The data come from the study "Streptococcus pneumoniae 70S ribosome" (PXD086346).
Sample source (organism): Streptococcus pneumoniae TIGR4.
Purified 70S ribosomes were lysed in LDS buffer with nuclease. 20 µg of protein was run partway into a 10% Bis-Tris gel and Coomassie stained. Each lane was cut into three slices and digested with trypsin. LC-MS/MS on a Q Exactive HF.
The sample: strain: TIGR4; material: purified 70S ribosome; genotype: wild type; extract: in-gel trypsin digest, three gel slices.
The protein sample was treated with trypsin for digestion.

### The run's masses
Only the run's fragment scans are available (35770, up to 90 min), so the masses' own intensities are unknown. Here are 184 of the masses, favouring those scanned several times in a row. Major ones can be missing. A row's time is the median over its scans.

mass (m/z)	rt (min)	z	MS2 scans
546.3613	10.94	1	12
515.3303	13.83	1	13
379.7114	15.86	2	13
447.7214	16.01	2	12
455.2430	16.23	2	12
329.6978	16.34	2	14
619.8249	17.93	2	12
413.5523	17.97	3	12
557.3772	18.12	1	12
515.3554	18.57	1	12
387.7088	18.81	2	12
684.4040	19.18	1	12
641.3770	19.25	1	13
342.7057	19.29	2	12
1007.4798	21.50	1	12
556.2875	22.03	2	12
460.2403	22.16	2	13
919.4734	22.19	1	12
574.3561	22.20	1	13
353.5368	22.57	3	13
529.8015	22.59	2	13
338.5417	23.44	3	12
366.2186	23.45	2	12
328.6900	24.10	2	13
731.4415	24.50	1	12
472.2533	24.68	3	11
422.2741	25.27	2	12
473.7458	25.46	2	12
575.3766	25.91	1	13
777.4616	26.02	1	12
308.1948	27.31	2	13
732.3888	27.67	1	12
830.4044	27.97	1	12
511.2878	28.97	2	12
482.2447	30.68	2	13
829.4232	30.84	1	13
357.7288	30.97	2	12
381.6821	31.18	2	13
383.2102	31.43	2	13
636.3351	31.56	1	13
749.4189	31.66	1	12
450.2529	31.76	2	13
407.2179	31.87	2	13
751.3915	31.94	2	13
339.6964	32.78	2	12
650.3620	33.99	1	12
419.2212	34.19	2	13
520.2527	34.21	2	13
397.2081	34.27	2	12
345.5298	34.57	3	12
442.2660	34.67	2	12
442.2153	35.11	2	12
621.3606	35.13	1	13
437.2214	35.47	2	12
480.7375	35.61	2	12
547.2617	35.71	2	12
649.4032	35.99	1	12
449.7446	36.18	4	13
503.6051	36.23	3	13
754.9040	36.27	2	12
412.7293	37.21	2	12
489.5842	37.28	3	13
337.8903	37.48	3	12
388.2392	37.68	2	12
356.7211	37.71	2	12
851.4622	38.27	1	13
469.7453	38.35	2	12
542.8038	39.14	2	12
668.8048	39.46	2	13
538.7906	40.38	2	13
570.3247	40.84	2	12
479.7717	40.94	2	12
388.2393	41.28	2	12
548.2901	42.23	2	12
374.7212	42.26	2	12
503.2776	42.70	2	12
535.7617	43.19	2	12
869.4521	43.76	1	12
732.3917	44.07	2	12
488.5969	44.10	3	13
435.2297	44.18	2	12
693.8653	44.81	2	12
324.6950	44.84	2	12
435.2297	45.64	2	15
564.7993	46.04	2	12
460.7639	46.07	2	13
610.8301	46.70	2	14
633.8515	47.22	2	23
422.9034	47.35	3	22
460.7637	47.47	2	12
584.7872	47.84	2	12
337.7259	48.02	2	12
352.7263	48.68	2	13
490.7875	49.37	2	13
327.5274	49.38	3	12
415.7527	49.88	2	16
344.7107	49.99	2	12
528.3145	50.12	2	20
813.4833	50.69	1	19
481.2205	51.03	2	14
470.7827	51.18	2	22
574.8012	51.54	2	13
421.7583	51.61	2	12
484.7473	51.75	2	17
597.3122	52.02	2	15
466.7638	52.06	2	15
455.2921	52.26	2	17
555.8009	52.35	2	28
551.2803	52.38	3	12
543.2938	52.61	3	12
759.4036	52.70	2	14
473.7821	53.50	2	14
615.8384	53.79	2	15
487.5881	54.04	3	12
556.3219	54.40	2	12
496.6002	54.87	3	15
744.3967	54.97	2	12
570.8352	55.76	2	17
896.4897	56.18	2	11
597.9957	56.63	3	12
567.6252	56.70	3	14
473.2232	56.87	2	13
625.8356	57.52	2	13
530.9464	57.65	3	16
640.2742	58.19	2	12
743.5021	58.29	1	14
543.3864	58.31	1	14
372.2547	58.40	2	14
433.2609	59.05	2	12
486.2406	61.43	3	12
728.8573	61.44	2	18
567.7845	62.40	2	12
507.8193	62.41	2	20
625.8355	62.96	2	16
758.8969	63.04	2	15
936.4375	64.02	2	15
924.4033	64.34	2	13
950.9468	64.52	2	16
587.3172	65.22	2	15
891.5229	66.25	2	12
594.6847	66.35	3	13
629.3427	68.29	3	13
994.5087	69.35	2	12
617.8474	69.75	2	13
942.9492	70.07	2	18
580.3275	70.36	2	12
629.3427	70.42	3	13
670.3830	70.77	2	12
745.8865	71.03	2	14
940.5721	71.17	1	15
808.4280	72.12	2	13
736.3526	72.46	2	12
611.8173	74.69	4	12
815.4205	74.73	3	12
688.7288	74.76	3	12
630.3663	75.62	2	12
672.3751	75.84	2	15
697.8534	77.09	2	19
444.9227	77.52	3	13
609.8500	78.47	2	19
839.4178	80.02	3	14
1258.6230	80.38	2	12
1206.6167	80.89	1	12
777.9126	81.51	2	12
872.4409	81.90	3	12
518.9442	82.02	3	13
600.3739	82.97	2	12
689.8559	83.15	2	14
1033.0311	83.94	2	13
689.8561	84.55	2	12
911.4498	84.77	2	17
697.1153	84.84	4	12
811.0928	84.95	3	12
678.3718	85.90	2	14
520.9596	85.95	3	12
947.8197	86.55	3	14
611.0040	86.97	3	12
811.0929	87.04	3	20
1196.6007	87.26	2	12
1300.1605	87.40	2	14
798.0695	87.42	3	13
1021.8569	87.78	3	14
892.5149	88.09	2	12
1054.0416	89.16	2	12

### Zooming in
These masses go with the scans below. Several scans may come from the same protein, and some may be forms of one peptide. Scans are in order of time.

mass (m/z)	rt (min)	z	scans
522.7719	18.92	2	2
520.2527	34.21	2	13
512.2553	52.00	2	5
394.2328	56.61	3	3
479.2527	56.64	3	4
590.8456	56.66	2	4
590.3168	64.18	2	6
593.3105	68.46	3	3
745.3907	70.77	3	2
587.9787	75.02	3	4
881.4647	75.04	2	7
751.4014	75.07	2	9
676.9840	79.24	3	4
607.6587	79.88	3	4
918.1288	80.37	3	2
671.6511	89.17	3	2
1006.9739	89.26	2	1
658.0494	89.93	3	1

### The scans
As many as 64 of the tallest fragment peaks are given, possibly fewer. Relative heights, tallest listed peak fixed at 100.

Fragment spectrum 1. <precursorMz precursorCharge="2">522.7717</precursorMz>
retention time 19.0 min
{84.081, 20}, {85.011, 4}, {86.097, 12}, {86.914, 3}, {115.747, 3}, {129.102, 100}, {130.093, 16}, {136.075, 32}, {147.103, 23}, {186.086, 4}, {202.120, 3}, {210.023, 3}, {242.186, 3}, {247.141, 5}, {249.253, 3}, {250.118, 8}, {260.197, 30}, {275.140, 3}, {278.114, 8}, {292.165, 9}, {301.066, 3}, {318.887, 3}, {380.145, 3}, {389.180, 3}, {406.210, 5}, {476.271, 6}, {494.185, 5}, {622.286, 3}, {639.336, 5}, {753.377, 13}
Shortlist:
* YKNYTDLK	confident
Peak annotations: 84.081: immonium K-NH3 | 86.097: immonium L/I | 129.102: y_1-H2O | 136.075: immonium Y | 242.186: y_2-H2O | 260.197: y_2 | 275.140: b_2-NH3 | 292.165: b_2 | 380.145: YTD internal | 389.180: b_3-NH3 | 406.210: b_3 | 476.271: y_4 | 494.185: NYTD internal | 639.336: y_5 | 753.377: y_6

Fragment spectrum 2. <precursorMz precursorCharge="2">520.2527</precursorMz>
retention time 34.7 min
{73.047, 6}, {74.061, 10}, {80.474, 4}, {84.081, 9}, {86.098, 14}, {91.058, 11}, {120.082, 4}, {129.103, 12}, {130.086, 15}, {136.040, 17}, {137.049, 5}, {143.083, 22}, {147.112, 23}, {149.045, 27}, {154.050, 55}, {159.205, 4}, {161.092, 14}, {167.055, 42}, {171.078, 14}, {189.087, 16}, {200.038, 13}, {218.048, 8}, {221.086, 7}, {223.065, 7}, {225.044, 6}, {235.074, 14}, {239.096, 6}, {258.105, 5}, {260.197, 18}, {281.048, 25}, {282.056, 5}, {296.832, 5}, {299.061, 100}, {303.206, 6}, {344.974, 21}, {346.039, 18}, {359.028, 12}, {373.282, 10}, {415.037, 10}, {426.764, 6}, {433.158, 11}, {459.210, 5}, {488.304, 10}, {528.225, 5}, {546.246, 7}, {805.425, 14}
Shortlist:
* SM(ox)STEDLLK	leaning
* SM(ox)STEDIIK	doubtful
The sequence fits with Ile and with Leu.
Peak annotations, assuming the first: 74.061: immonium T | 84.081: immonium K-NH3 | 86.098: immonium L/I | 129.103: y_1-H2O | 130.086: y_1-NH3 | 147.112: y_1 | 235.074: b_2 | 258.105: b_3-CH4SO | 260.197: y_2 | 373.282: y_3 | 488.304: y_4 | 805.425: y_7

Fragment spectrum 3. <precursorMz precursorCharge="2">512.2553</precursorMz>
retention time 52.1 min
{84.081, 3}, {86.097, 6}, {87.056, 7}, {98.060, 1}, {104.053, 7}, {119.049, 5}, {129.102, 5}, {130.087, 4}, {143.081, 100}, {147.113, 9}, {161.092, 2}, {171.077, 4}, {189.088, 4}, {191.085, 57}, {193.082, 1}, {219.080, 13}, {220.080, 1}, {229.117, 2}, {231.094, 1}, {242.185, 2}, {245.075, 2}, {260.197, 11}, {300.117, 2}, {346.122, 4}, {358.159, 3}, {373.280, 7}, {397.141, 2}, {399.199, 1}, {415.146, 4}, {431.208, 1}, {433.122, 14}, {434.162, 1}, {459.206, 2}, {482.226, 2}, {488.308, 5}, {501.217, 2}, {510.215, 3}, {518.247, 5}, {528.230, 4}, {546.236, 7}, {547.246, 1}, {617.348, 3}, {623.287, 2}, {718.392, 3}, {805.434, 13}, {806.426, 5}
Shortlist:
* SMSTEDLLK	leaning
* SMSTEDIIK	doubtful
The sequence fits with Ile and with Leu.
Peak annotations, assuming the first: 84.081: immonium K-NH3 | 86.097: immonium L/I | 104.053: immonium M | 129.102: y_1-H2O | 130.087: y_1-NH3 | 147.113: y_1 | 191.085: a_2 | 219.080: b_2 | 220.080: b_2 M+1 | 242.185: y_2-H2O | 260.197: y_2 | 346.122: TED internal | 358.159: EDL internal | 373.280: y_3 | 459.206: TEDL internal | 488.308: y_4 | 617.348: y_5 | 718.392: y_6 | 805.434: y_7

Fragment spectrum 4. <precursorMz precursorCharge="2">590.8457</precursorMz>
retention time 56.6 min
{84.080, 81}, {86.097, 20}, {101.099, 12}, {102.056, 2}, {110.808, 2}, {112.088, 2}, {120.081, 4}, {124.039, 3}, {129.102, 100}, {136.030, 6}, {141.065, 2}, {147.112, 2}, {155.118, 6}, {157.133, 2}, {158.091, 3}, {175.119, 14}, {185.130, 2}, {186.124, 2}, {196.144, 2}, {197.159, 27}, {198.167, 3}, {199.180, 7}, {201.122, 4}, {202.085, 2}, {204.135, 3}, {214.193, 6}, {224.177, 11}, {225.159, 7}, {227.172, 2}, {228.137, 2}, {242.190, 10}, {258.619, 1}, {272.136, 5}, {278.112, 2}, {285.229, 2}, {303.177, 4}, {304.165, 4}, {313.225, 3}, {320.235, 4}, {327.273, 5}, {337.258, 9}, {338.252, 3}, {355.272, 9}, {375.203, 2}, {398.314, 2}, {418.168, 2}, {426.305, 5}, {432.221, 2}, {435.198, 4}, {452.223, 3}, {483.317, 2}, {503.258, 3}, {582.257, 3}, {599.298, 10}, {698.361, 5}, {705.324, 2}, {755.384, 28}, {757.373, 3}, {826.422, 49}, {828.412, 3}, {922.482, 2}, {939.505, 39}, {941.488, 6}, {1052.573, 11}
Shortlist:
* KLIAGVFYNR	confident
Peak annotations: 84.080: immonium K-NH3 | 86.097: immonium L/I | 112.088: immonium R-NH3 | 120.081: immonium F | 157.133: IA-CO internal | 158.091: y_1-NH3 | 175.119: y_1 | 185.130: IA internal | 214.193: a_2 | 224.177: b_2-H2O | 225.159: b_2-NH3 | 242.190: b_2 | 272.136: y_2-NH3 | 278.112: YN internal | 304.165: GVF internal | 327.273: a_3 | 337.258: b_3-H2O | 355.272: b_3 | 375.203: AGVF internal | 398.314: a_4 | 426.305: b_4 | 435.198: y_3-NH3 | 452.223: y_3 | 582.257: y_4-NH3 | 599.298: y_4 | 698.361: y_5 | 755.384: y_6 | 826.422: y_7 | 922.482: y_8-NH3 | 939.505: y_8 | 1052.573: y_9

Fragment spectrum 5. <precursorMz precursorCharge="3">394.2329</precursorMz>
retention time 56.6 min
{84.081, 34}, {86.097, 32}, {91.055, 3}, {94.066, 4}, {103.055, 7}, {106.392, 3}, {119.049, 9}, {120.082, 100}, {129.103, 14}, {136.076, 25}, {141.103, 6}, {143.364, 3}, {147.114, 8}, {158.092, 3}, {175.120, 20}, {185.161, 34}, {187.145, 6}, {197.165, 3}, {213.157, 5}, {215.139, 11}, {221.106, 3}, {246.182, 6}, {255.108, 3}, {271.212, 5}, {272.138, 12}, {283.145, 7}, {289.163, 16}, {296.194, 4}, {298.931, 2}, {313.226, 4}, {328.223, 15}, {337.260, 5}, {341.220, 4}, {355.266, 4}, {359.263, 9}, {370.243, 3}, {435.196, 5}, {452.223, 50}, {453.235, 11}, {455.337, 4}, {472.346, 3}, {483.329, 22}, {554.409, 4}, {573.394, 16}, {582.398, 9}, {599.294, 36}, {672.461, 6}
The same neutral mass as scan 4, at another charge and at about the same time. Recurring here: scan 4's b_3, y_1, y_3 and y_4.
Shortlist:
* KLIAGVFYNR	confident
Peak annotations: 84.081: immonium K-NH3 | 86.097: immonium L/I | 120.082: immonium F | 136.076: immonium Y | 158.092: y_1-NH3 | 175.120: y_1 | 272.138: y_2-NH3 | 289.163: y_2 | 337.260: b_3-H2O | 341.220: IAGV internal | 355.266: b_3 | 435.196: y_3-NH3 | 452.223: y_3 | 455.337: a_5 | 483.329: b_5 | 582.398: b_6 | 599.294: y_4

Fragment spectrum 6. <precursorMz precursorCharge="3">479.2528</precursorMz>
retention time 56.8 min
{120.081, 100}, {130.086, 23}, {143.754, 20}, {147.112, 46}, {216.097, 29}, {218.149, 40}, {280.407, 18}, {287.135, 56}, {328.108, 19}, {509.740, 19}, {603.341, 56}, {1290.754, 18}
Shortlist:
* VQDETFISQAVAK	fairly confident
Peak annotations: 120.081: immonium F | 130.086: y_1-NH3 | 147.112: y_1 | 216.097: SQ internal | 218.149: y_2 | 287.135: SQA internal | 603.341: y_6

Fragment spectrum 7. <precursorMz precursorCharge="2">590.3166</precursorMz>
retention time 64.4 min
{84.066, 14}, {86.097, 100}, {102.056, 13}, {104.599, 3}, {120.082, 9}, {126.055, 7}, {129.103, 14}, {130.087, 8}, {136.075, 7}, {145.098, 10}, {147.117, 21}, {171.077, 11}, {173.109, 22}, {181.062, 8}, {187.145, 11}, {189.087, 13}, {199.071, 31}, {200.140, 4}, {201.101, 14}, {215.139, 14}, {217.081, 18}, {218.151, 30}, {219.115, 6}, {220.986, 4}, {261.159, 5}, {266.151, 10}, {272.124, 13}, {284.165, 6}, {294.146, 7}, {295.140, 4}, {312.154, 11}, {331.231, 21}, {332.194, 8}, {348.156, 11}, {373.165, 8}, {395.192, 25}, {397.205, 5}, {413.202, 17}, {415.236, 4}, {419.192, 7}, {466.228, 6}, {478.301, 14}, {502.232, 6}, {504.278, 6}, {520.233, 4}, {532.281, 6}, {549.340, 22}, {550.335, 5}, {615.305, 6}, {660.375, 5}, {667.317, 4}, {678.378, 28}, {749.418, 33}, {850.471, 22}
Shortlist:
* ESLTAEAFLAK	confident
Peak annotations: 86.097: immonium L/I | 102.056: a_1 | 120.082: immonium F | 129.103: y_1-H2O | 130.087: y_1-NH3 | 187.145: LT-CO internal | 189.087: a_2 | 199.071: b_2-H2O | 200.140: y_2-H2O | 215.139: LT internal | 217.081: b_2 | 218.151: y_2 | 219.115: AF internal | 261.159: FL internal | 272.124: AEA internal | 312.154: b_3-H2O | 331.231: y_3 | 332.194: AFL internal | 348.156: EAF internal | 413.202: b_4-H2O | 419.192: AEAF internal | 478.301: y_4 | 549.340: y_5 | 660.375: y_6-H2O | 678.378: y_6 | 749.418: y_7 | 850.471: y_8

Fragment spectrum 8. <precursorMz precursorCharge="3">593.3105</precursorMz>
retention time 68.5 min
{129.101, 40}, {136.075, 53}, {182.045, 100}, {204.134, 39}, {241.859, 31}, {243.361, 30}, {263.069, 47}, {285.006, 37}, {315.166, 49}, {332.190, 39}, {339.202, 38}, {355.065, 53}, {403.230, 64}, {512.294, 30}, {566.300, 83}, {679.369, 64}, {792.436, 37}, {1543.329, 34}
Shortlist:
* DM(ox)PLQSNIAILYAQGK	fairly confident
Peak annotations: 129.101: y_1-H2O | 136.075: immonium Y | 204.134: y_2 | 263.069: b_2 | 315.166: y_3-NH3 | 332.190: y_3 | 339.202: PLQ internal | 403.230: y_4 | 566.300: y_5 | 679.369: y_6

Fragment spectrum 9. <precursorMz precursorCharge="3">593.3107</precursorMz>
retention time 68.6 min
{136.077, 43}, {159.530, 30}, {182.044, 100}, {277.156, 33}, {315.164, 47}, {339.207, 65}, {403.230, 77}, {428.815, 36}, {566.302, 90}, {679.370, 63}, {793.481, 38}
The same precursor as scan 8 and at about the same time. The peaks in common include scan 8's y_4, y_5 and y_6.
Shortlist:
* DM(ox)PLQSNIAILYAQGK	tentative
Peak annotations: 136.077: immonium Y | 277.156: LY internal | 315.164: y_3-NH3 | 403.230: y_4 | 566.302: y_5 | 679.370: y_6

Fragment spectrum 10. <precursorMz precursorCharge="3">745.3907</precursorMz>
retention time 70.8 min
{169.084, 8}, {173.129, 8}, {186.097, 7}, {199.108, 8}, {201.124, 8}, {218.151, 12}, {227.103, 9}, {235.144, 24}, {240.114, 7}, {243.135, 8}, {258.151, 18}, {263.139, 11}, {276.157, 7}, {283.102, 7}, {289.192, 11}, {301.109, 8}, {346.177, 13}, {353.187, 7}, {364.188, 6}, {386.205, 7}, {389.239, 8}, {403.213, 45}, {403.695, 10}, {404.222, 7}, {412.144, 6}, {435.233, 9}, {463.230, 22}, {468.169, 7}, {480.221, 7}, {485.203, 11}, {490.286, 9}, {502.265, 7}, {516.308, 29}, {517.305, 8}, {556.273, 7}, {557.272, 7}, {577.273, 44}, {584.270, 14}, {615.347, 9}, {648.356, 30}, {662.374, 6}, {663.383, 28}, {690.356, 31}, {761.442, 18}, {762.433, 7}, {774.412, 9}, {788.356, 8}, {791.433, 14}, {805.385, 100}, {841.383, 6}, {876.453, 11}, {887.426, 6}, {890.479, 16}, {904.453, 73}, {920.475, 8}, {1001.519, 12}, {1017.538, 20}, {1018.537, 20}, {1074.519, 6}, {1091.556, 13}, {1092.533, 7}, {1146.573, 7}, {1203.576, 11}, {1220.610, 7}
Shortlist:
* YVTVGIPEGSNVQEIGTTLEK	fairly confident
Peak annotations: 235.144: a_2 | 263.139: b_2 | 276.157: y_2 | 346.177: b_3-H2O | 364.188: b_3 | 389.239: y_3 | 490.286: y_4 | 502.265: b_5-H2O | 584.270: PEGSNV internal | 615.347: b_6-H2O | 648.356: y_6 | 761.442: y_7 | 890.479: y_8 | 1001.519: y_9-NH3 | 1018.537: y_9

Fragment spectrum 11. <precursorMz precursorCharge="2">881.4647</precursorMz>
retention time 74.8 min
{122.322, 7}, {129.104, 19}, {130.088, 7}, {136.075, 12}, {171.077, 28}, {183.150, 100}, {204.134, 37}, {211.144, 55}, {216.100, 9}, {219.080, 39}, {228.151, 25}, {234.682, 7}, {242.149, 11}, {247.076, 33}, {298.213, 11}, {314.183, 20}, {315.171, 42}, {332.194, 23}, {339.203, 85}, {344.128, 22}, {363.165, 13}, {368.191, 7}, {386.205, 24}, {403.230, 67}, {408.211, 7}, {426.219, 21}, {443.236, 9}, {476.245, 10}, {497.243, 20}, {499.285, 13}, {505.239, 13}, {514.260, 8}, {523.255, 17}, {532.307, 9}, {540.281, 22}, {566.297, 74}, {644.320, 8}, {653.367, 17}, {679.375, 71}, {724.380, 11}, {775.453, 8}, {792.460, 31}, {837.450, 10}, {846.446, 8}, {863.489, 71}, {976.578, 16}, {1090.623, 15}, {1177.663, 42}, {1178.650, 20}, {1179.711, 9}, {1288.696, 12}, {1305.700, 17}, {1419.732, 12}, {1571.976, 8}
Against scan 8, this peptide measures about 15.99 Da lighter. Recurring here: scan 8's y_2, y_3, y_4, y_5 and y_6. Moved by the same mass: scan 8's b_2 to 247.076.
Shortlist:
* DMPLQSNIAILYAQGK	confident
Peak annotations: 129.104: y_1-H2O | 130.088: y_1-NH3 | 136.075: immonium Y | 183.150: PL-CO internal | 204.134: y_2 | 211.144: PL internal | 216.100: QS internal | 219.080: a_2 | 242.149: LQ internal | 247.076: b_2 | 298.213: IAI internal | 314.183: y_3-H2O | 315.171: y_3-NH3 | 332.194: y_3 | 339.203: PLQ internal | 344.128: b_3 | 363.165: YAQ internal | 386.205: y_4-NH3 | 403.230: y_4 | 540.281: PLQSN internal | 566.297: y_5 | 653.367: y_12 2+ | 679.375: y_6 | 792.460: y_7 | 863.489: y_8 | 976.578: y_9 | 1090.623: y_10 | 1177.663: y_11 | 1288.696: y_12-NH3 | 1305.700: y_12

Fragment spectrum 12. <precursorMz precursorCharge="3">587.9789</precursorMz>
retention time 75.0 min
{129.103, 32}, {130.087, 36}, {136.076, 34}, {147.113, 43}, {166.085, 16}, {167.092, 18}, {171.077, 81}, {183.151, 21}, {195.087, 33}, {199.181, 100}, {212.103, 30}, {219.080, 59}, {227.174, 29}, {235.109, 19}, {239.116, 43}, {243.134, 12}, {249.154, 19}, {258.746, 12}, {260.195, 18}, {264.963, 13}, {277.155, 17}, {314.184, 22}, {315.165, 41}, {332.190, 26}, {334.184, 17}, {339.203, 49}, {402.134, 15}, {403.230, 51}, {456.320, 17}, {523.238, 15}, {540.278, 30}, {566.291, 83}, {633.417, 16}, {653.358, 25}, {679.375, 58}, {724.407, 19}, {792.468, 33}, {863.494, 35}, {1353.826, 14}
The same neutral mass as scan 11, in a different charge state and at about the same time. Recurring here: scan 11's y_3, y_4, y_5, y_6, y_7, y_8 and y_12 2+.
Shortlist:
* DMPLQSNIAILYAQGK	confident
Peak annotations: 129.103: y_1-H2O | 130.087: y_1-NH3 | 136.076: immonium Y | 147.113: y_1 | 199.181: IL-CO internal | 219.080: a_2 | 227.174: IL internal | 277.155: LY internal | 315.165: y_3-NH3 | 332.190: y_3 | 339.203: PLQ internal | 403.230: y_4 | 540.278: PLQSN internal | 566.291: y_5 | 653.358: y_12 2+ | 679.375: y_6 | 792.468: y_7 | 863.494: y_8

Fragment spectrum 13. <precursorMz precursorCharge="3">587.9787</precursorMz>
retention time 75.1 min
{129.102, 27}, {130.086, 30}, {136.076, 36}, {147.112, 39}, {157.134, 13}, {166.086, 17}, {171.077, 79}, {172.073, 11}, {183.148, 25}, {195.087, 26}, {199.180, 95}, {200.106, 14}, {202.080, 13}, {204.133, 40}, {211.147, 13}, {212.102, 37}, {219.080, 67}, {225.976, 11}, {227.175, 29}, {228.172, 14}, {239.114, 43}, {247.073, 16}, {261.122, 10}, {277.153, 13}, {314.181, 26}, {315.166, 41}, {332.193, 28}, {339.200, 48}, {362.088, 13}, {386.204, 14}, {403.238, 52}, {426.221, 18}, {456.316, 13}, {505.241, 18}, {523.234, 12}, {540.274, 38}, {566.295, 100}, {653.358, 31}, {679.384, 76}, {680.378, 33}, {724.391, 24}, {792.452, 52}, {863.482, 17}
The same neutral mass as scan 11, in a different charge state and at about the same time. Recurring here: that scan's b_2, y_2, y_3, y_5, y_6, y_7, y_8 and y_12 2+.
Shortlist:
* DMPLQSNIAILYAQGK	confident
Peak annotations: 129.102: y_1-H2O | 130.086: y_1-NH3 | 136.076: immonium Y | 147.112: y_1 | 199.180: IL-CO internal | 202.080: SN internal | 204.133: y_2 | 219.080: a_2 | 227.175: IL internal | 247.073: b_2 | 277.153: LY internal | 314.181: y_3-H2O | 315.166: y_3-NH3 | 332.193: y_3 | 339.200: PLQ internal | 386.204: y_4-NH3 | 540.274: PLQSN internal | 566.295: y_5 | 653.358: y_12 2+ | 679.384: y_6 | 792.452: y_7 | 863.482: y_8

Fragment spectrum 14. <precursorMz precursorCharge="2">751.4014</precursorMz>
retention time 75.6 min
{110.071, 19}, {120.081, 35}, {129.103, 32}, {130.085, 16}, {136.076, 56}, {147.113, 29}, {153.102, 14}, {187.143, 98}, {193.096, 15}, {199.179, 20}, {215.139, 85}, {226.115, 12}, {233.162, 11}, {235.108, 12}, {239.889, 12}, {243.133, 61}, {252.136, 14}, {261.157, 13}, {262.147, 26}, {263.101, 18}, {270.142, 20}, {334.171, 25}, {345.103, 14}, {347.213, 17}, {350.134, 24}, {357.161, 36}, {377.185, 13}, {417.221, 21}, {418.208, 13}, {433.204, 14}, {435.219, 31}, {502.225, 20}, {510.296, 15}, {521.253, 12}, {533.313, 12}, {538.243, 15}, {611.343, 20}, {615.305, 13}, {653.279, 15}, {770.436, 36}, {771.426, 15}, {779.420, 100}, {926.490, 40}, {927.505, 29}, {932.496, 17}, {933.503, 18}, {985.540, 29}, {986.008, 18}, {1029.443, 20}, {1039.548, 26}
Shortlist:
* LEGYLFPATYSIK	confident
Peak annotations: 120.081: immonium F | 129.103: y_1-H2O | 130.085: y_1-NH3 | 136.076: immonium Y | 147.113: y_1 | 215.139: a_2 | 243.133: b_2 | 350.134: EGY internal | 510.296: y_4 | 611.343: y_5 | 779.420: y_7 | 926.490: y_8

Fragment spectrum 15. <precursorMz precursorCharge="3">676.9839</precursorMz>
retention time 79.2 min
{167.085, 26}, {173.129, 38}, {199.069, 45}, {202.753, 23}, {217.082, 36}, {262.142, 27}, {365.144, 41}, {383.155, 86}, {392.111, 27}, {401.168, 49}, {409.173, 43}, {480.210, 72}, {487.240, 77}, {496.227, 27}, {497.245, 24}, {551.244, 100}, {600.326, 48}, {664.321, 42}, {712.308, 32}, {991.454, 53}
Shortlist:
* ESTTIESLIDEM(ox)LAAM(ox)DK	fairly confident
Peak annotations: 199.069: b_2-H2O | 217.082: b_2 | 262.142: y_2 | 392.111: DEM(ox) internal | 401.168: b_4-H2O | 409.173: y_3 | 480.210: y_4 | 551.244: y_5 | 664.321: y_6

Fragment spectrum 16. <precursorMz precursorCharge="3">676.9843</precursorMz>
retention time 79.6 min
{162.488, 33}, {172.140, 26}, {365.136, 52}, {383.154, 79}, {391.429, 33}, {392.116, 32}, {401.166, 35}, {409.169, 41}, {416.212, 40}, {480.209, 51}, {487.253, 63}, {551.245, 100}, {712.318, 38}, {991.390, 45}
Same precursor as scan 15 and at about the same time. Shared peaks include that scan's y_3, y_4 and y_5.
Shortlist:
* ESTTIESLIDEM(ox)LAAM(ox)DK	tentative
Peak annotations: 401.166: b_4-H2O | 409.169: y_3 | 416.212: y_4-CH4SO | 480.209: y_4 | 487.253: y_5-CH4SO | 551.245: y_5

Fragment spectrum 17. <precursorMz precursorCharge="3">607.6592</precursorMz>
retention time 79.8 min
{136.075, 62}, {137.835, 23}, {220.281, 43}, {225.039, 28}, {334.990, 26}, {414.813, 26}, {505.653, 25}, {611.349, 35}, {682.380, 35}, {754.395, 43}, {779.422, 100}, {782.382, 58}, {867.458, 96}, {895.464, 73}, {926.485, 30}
Compared with scan 14, this peptide measures about 319.17 Da heavier. Recurring here: scan 14's y_5, y_7 and y_8.
Shortlist:
* YRLEGYLFPATYSIK	fairly confident
Peak annotations: 136.075: immonium Y | 611.349: y_5 | 682.380: y_6 | 779.422: y_7 | 782.382: b_6 | 895.464: b_7 | 926.485: y_8

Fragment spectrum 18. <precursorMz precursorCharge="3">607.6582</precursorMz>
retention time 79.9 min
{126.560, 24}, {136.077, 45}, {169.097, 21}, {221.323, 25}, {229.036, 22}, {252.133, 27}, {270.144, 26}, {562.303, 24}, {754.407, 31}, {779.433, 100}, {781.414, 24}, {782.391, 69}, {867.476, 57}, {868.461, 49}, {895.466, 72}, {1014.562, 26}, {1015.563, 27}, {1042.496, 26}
The same precursor as scan 17 and at about the same time. Recurring here: that scan's b_6, b_7 and y_7.
Shortlist:
* YRLEGYLFPATYSIK	fairly confident
Peak annotations: 136.077: immonium Y | 169.097: PA internal | 252.133: PAT-H2O internal | 270.144: PAT internal | 562.303: b_4 | 779.433: y_7 | 782.391: b_6 | 867.476: a_7 | 895.466: b_7

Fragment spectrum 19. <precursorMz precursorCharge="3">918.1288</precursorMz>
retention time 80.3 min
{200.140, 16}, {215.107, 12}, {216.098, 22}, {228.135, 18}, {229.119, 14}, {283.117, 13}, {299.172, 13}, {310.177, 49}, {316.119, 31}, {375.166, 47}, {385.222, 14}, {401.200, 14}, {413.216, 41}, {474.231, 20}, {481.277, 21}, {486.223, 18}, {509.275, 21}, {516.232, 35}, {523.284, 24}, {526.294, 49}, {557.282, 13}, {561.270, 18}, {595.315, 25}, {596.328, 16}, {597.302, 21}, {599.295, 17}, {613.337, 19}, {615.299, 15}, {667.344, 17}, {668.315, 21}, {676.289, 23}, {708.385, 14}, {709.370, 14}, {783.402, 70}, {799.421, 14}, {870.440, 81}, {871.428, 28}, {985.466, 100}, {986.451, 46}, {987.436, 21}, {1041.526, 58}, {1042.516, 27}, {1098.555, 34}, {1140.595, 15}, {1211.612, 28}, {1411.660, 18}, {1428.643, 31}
Shortlist:
* LGQNISLAEDVAIDTNIDSPYNVYK	confident
Peak annotations: 200.140: NI-CO internal | 216.098: TN internal | 228.135: NI internal | 229.119: ID internal | 299.172: b_3 | 310.177: y_2 | 375.166: PYN internal | 385.222: a_4 | 413.216: b_4 | 509.275: b_5-NH3 | 523.284: y_4 | 526.294: b_5 | 595.315: b_6-H2O | 613.337: b_6 | 783.402: y_6 | 870.440: y_7 | 985.466: y_8 | 1041.526: b_10 | 1098.555: y_9 | 1140.595: b_11 | 1411.660: y_12-NH3

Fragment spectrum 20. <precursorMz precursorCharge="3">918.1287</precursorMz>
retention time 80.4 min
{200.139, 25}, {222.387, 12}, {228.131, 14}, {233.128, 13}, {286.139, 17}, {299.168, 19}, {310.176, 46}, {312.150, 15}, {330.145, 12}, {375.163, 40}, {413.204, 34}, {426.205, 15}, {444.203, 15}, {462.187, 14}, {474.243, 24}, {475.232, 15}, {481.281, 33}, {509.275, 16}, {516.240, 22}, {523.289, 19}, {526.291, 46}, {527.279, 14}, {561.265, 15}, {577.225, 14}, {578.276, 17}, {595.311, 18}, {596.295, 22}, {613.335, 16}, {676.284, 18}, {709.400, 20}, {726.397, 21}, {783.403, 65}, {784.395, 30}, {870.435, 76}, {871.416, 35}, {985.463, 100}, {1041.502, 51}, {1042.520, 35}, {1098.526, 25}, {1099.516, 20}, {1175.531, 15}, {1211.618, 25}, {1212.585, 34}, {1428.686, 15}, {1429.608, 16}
The same precursor as scan 19 and at about the same time. Recurring here: that scan's b_5, b_6, b_10, y_2, y_4, y_6, y_7 and y_8.
Shortlist:
* LGQNISLAEDVAIDTNIDSPYNVYK	confident
Peak annotations: 286.139: DVA internal | 299.168: b_3 | 310.176: y_2 | 375.163: PYN internal | 413.204: IDSP internal | 509.275: b_5-NH3 | 523.289: y_4 | 526.291: b_5 | 595.311: b_6-H2O | 596.295: b_6-NH3 | 613.335: b_6 | 709.400: b_7-NH3 | 783.403: y_6 | 870.435: y_7 | 985.463: y_8 | 1041.502: b_10 | 1098.526: y_9 | 1211.618: b_12 | 1212.585: y_10 | 1428.686: y_12

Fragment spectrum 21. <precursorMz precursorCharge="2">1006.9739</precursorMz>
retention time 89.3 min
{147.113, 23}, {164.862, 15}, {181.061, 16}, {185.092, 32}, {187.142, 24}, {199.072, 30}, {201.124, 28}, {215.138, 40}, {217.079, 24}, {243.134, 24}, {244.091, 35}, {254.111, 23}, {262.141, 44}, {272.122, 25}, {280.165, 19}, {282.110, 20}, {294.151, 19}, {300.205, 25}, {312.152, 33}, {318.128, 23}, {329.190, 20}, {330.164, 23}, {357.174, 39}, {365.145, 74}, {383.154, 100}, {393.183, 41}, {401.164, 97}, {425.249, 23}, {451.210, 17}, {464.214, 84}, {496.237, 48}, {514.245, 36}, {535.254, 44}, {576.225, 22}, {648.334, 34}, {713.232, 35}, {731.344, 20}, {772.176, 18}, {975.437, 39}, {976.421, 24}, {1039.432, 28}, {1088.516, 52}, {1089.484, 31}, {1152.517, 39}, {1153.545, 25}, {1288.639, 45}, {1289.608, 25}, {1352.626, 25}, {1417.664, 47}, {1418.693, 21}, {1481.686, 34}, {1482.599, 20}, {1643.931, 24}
Relative to scan 15, this peptide measures about 16.00 Da lighter. Shared peaks include scan 15's b_2 and y_2. Moved by the same mass: that scan's y_3 to 393.183, y_4 to 464.214, y_5 to 535.254, y_6 to 648.334.
Shortlist:
* ESTTIESLIDEM(ox)LAAMDK	confident
Peak annotations: 147.113: y_1 | 199.072: b_2-H2O | 217.079: b_2 | 262.141: y_2 | 312.152: IES-H2O internal | 318.128: b_3 | 330.164: IES internal | 393.183: y_3 | 401.164: b_4-H2O | 464.214: y_4 | 514.245: b_5-H2O | 535.254: y_5 | 648.334: y_6 | 975.437: y_9-CH4SO | 1039.432: y_9 | 1088.516: y_10-CH4SO | 1152.517: y_10 | 1288.639: y_12-CH4SO | 1352.626: y_12 | 1481.686: y_13

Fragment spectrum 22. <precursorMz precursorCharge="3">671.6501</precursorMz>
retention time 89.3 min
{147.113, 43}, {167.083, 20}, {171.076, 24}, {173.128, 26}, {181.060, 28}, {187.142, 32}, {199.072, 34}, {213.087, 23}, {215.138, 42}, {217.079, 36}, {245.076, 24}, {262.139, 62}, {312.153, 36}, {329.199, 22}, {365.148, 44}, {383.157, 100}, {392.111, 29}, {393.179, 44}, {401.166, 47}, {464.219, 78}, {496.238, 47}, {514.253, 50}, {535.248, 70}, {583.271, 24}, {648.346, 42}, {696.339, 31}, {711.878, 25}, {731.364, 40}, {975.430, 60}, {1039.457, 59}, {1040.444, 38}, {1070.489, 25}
Same neutral mass as scan 21, at another charge and at about the same time. The peaks in common include that scan's b_2, y_1, y_2, y_3, y_4, y_5 and y_6.
Shortlist:
* ESTTIESLIDEM(ox)LAAMDK	fairly confident
Peak annotations: 147.113: y_1 | 187.142: TI-CO internal | 199.072: b_2-H2O | 215.138: TI internal | 217.079: b_2 | 245.076: DE internal | 262.139: y_2 | 392.111: DEM(ox) internal | 393.179: y_3 | 401.166: b_4-H2O | 464.219: y_4 | 514.253: b_5-H2O | 535.248: y_5 | 648.346: y_6 | 1039.457: y_9

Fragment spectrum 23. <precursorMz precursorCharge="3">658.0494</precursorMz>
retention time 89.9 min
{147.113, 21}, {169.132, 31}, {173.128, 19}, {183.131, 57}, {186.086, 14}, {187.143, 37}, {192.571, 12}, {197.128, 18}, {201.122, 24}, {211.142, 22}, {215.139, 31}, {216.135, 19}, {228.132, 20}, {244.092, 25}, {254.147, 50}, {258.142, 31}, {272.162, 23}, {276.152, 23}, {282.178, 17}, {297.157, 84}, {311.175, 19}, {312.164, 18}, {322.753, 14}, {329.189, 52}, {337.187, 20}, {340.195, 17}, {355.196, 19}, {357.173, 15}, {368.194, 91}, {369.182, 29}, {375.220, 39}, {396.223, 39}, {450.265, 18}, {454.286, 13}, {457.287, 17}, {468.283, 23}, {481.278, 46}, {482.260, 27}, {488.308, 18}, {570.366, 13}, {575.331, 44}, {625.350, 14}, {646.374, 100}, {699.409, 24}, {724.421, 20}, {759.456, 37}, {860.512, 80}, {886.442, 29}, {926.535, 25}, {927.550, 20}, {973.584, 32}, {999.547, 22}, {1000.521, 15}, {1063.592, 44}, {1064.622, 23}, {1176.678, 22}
Shortlist:
* SKNLTVNELLTIASLVEK	confident
Peak annotations: 147.113: y_1 | 216.135: b_2 | 254.147: IAS-H2O internal | 258.142: y_2-H2O | 272.162: IAS internal | 276.152: y_2 | 312.164: b_3-H2O | 357.173: NEL internal | 375.220: y_3 | 488.308: y_4 | 575.331: y_5 | 646.374: y_6 | 699.409: b_13 2+ | 759.456: y_7 | 860.512: y_8 | 973.584: y_9 | 999.547: b_9

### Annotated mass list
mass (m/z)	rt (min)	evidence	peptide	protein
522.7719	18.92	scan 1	YKNYTDLK	mltG
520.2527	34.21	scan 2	SM(ox)STEDLLK (I or L uncertain)	mltG
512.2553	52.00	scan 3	SMSTEDLLK (I or L uncertain)	mltG
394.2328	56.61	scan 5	KLIAGVFYNR	mltG
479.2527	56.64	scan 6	VQDETFISQAVAK	mltG
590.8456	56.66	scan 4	KLIAGVFYNR	mltG
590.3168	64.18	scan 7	ESLTAEAFLAK	mltG
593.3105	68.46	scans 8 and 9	DM(ox)PLQSNIAILYAQGK	mltG
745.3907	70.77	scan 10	YVTVGIPEGSNVQEIGTTLEK	mltG
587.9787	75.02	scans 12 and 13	DMPLQSNIAILYAQGK	mltG
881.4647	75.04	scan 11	DMPLQSNIAILYAQGK	mltG
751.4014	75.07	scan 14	LEGYLFPATYSIK	mltG
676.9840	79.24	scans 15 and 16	ESTTIESLIDEM(ox)LAAM(ox)DK	mltG
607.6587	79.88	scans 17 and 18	YRLEGYLFPATYSIK	mltG
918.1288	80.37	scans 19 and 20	LGQNISLAEDVAIDTNIDSPYNVYK	mltG
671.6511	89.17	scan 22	ESTTIESLIDEM(ox)LAAMDK	mltG
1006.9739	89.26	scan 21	ESTTIESLIDEM(ox)LAAMDK	mltG
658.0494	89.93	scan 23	SKNLTVNELLTIASLVEK	mltG

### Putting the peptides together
- Scans 1, 2, 3, 4, 5, 6, 7, 8, 10, 11, 12, 13, 14, 15, 17, 18, 19, 20, 21, 22 and 23: 12 peptides of Endolytic murein transglycosylase (mltG, Q8CYJ8). These scans cover residues 225-245, 261-268, 277-285, 327-350, 367-399, 410-427, 436-445 and 449-489 of its 551 residues. Scans 9 and 16 may belong here too.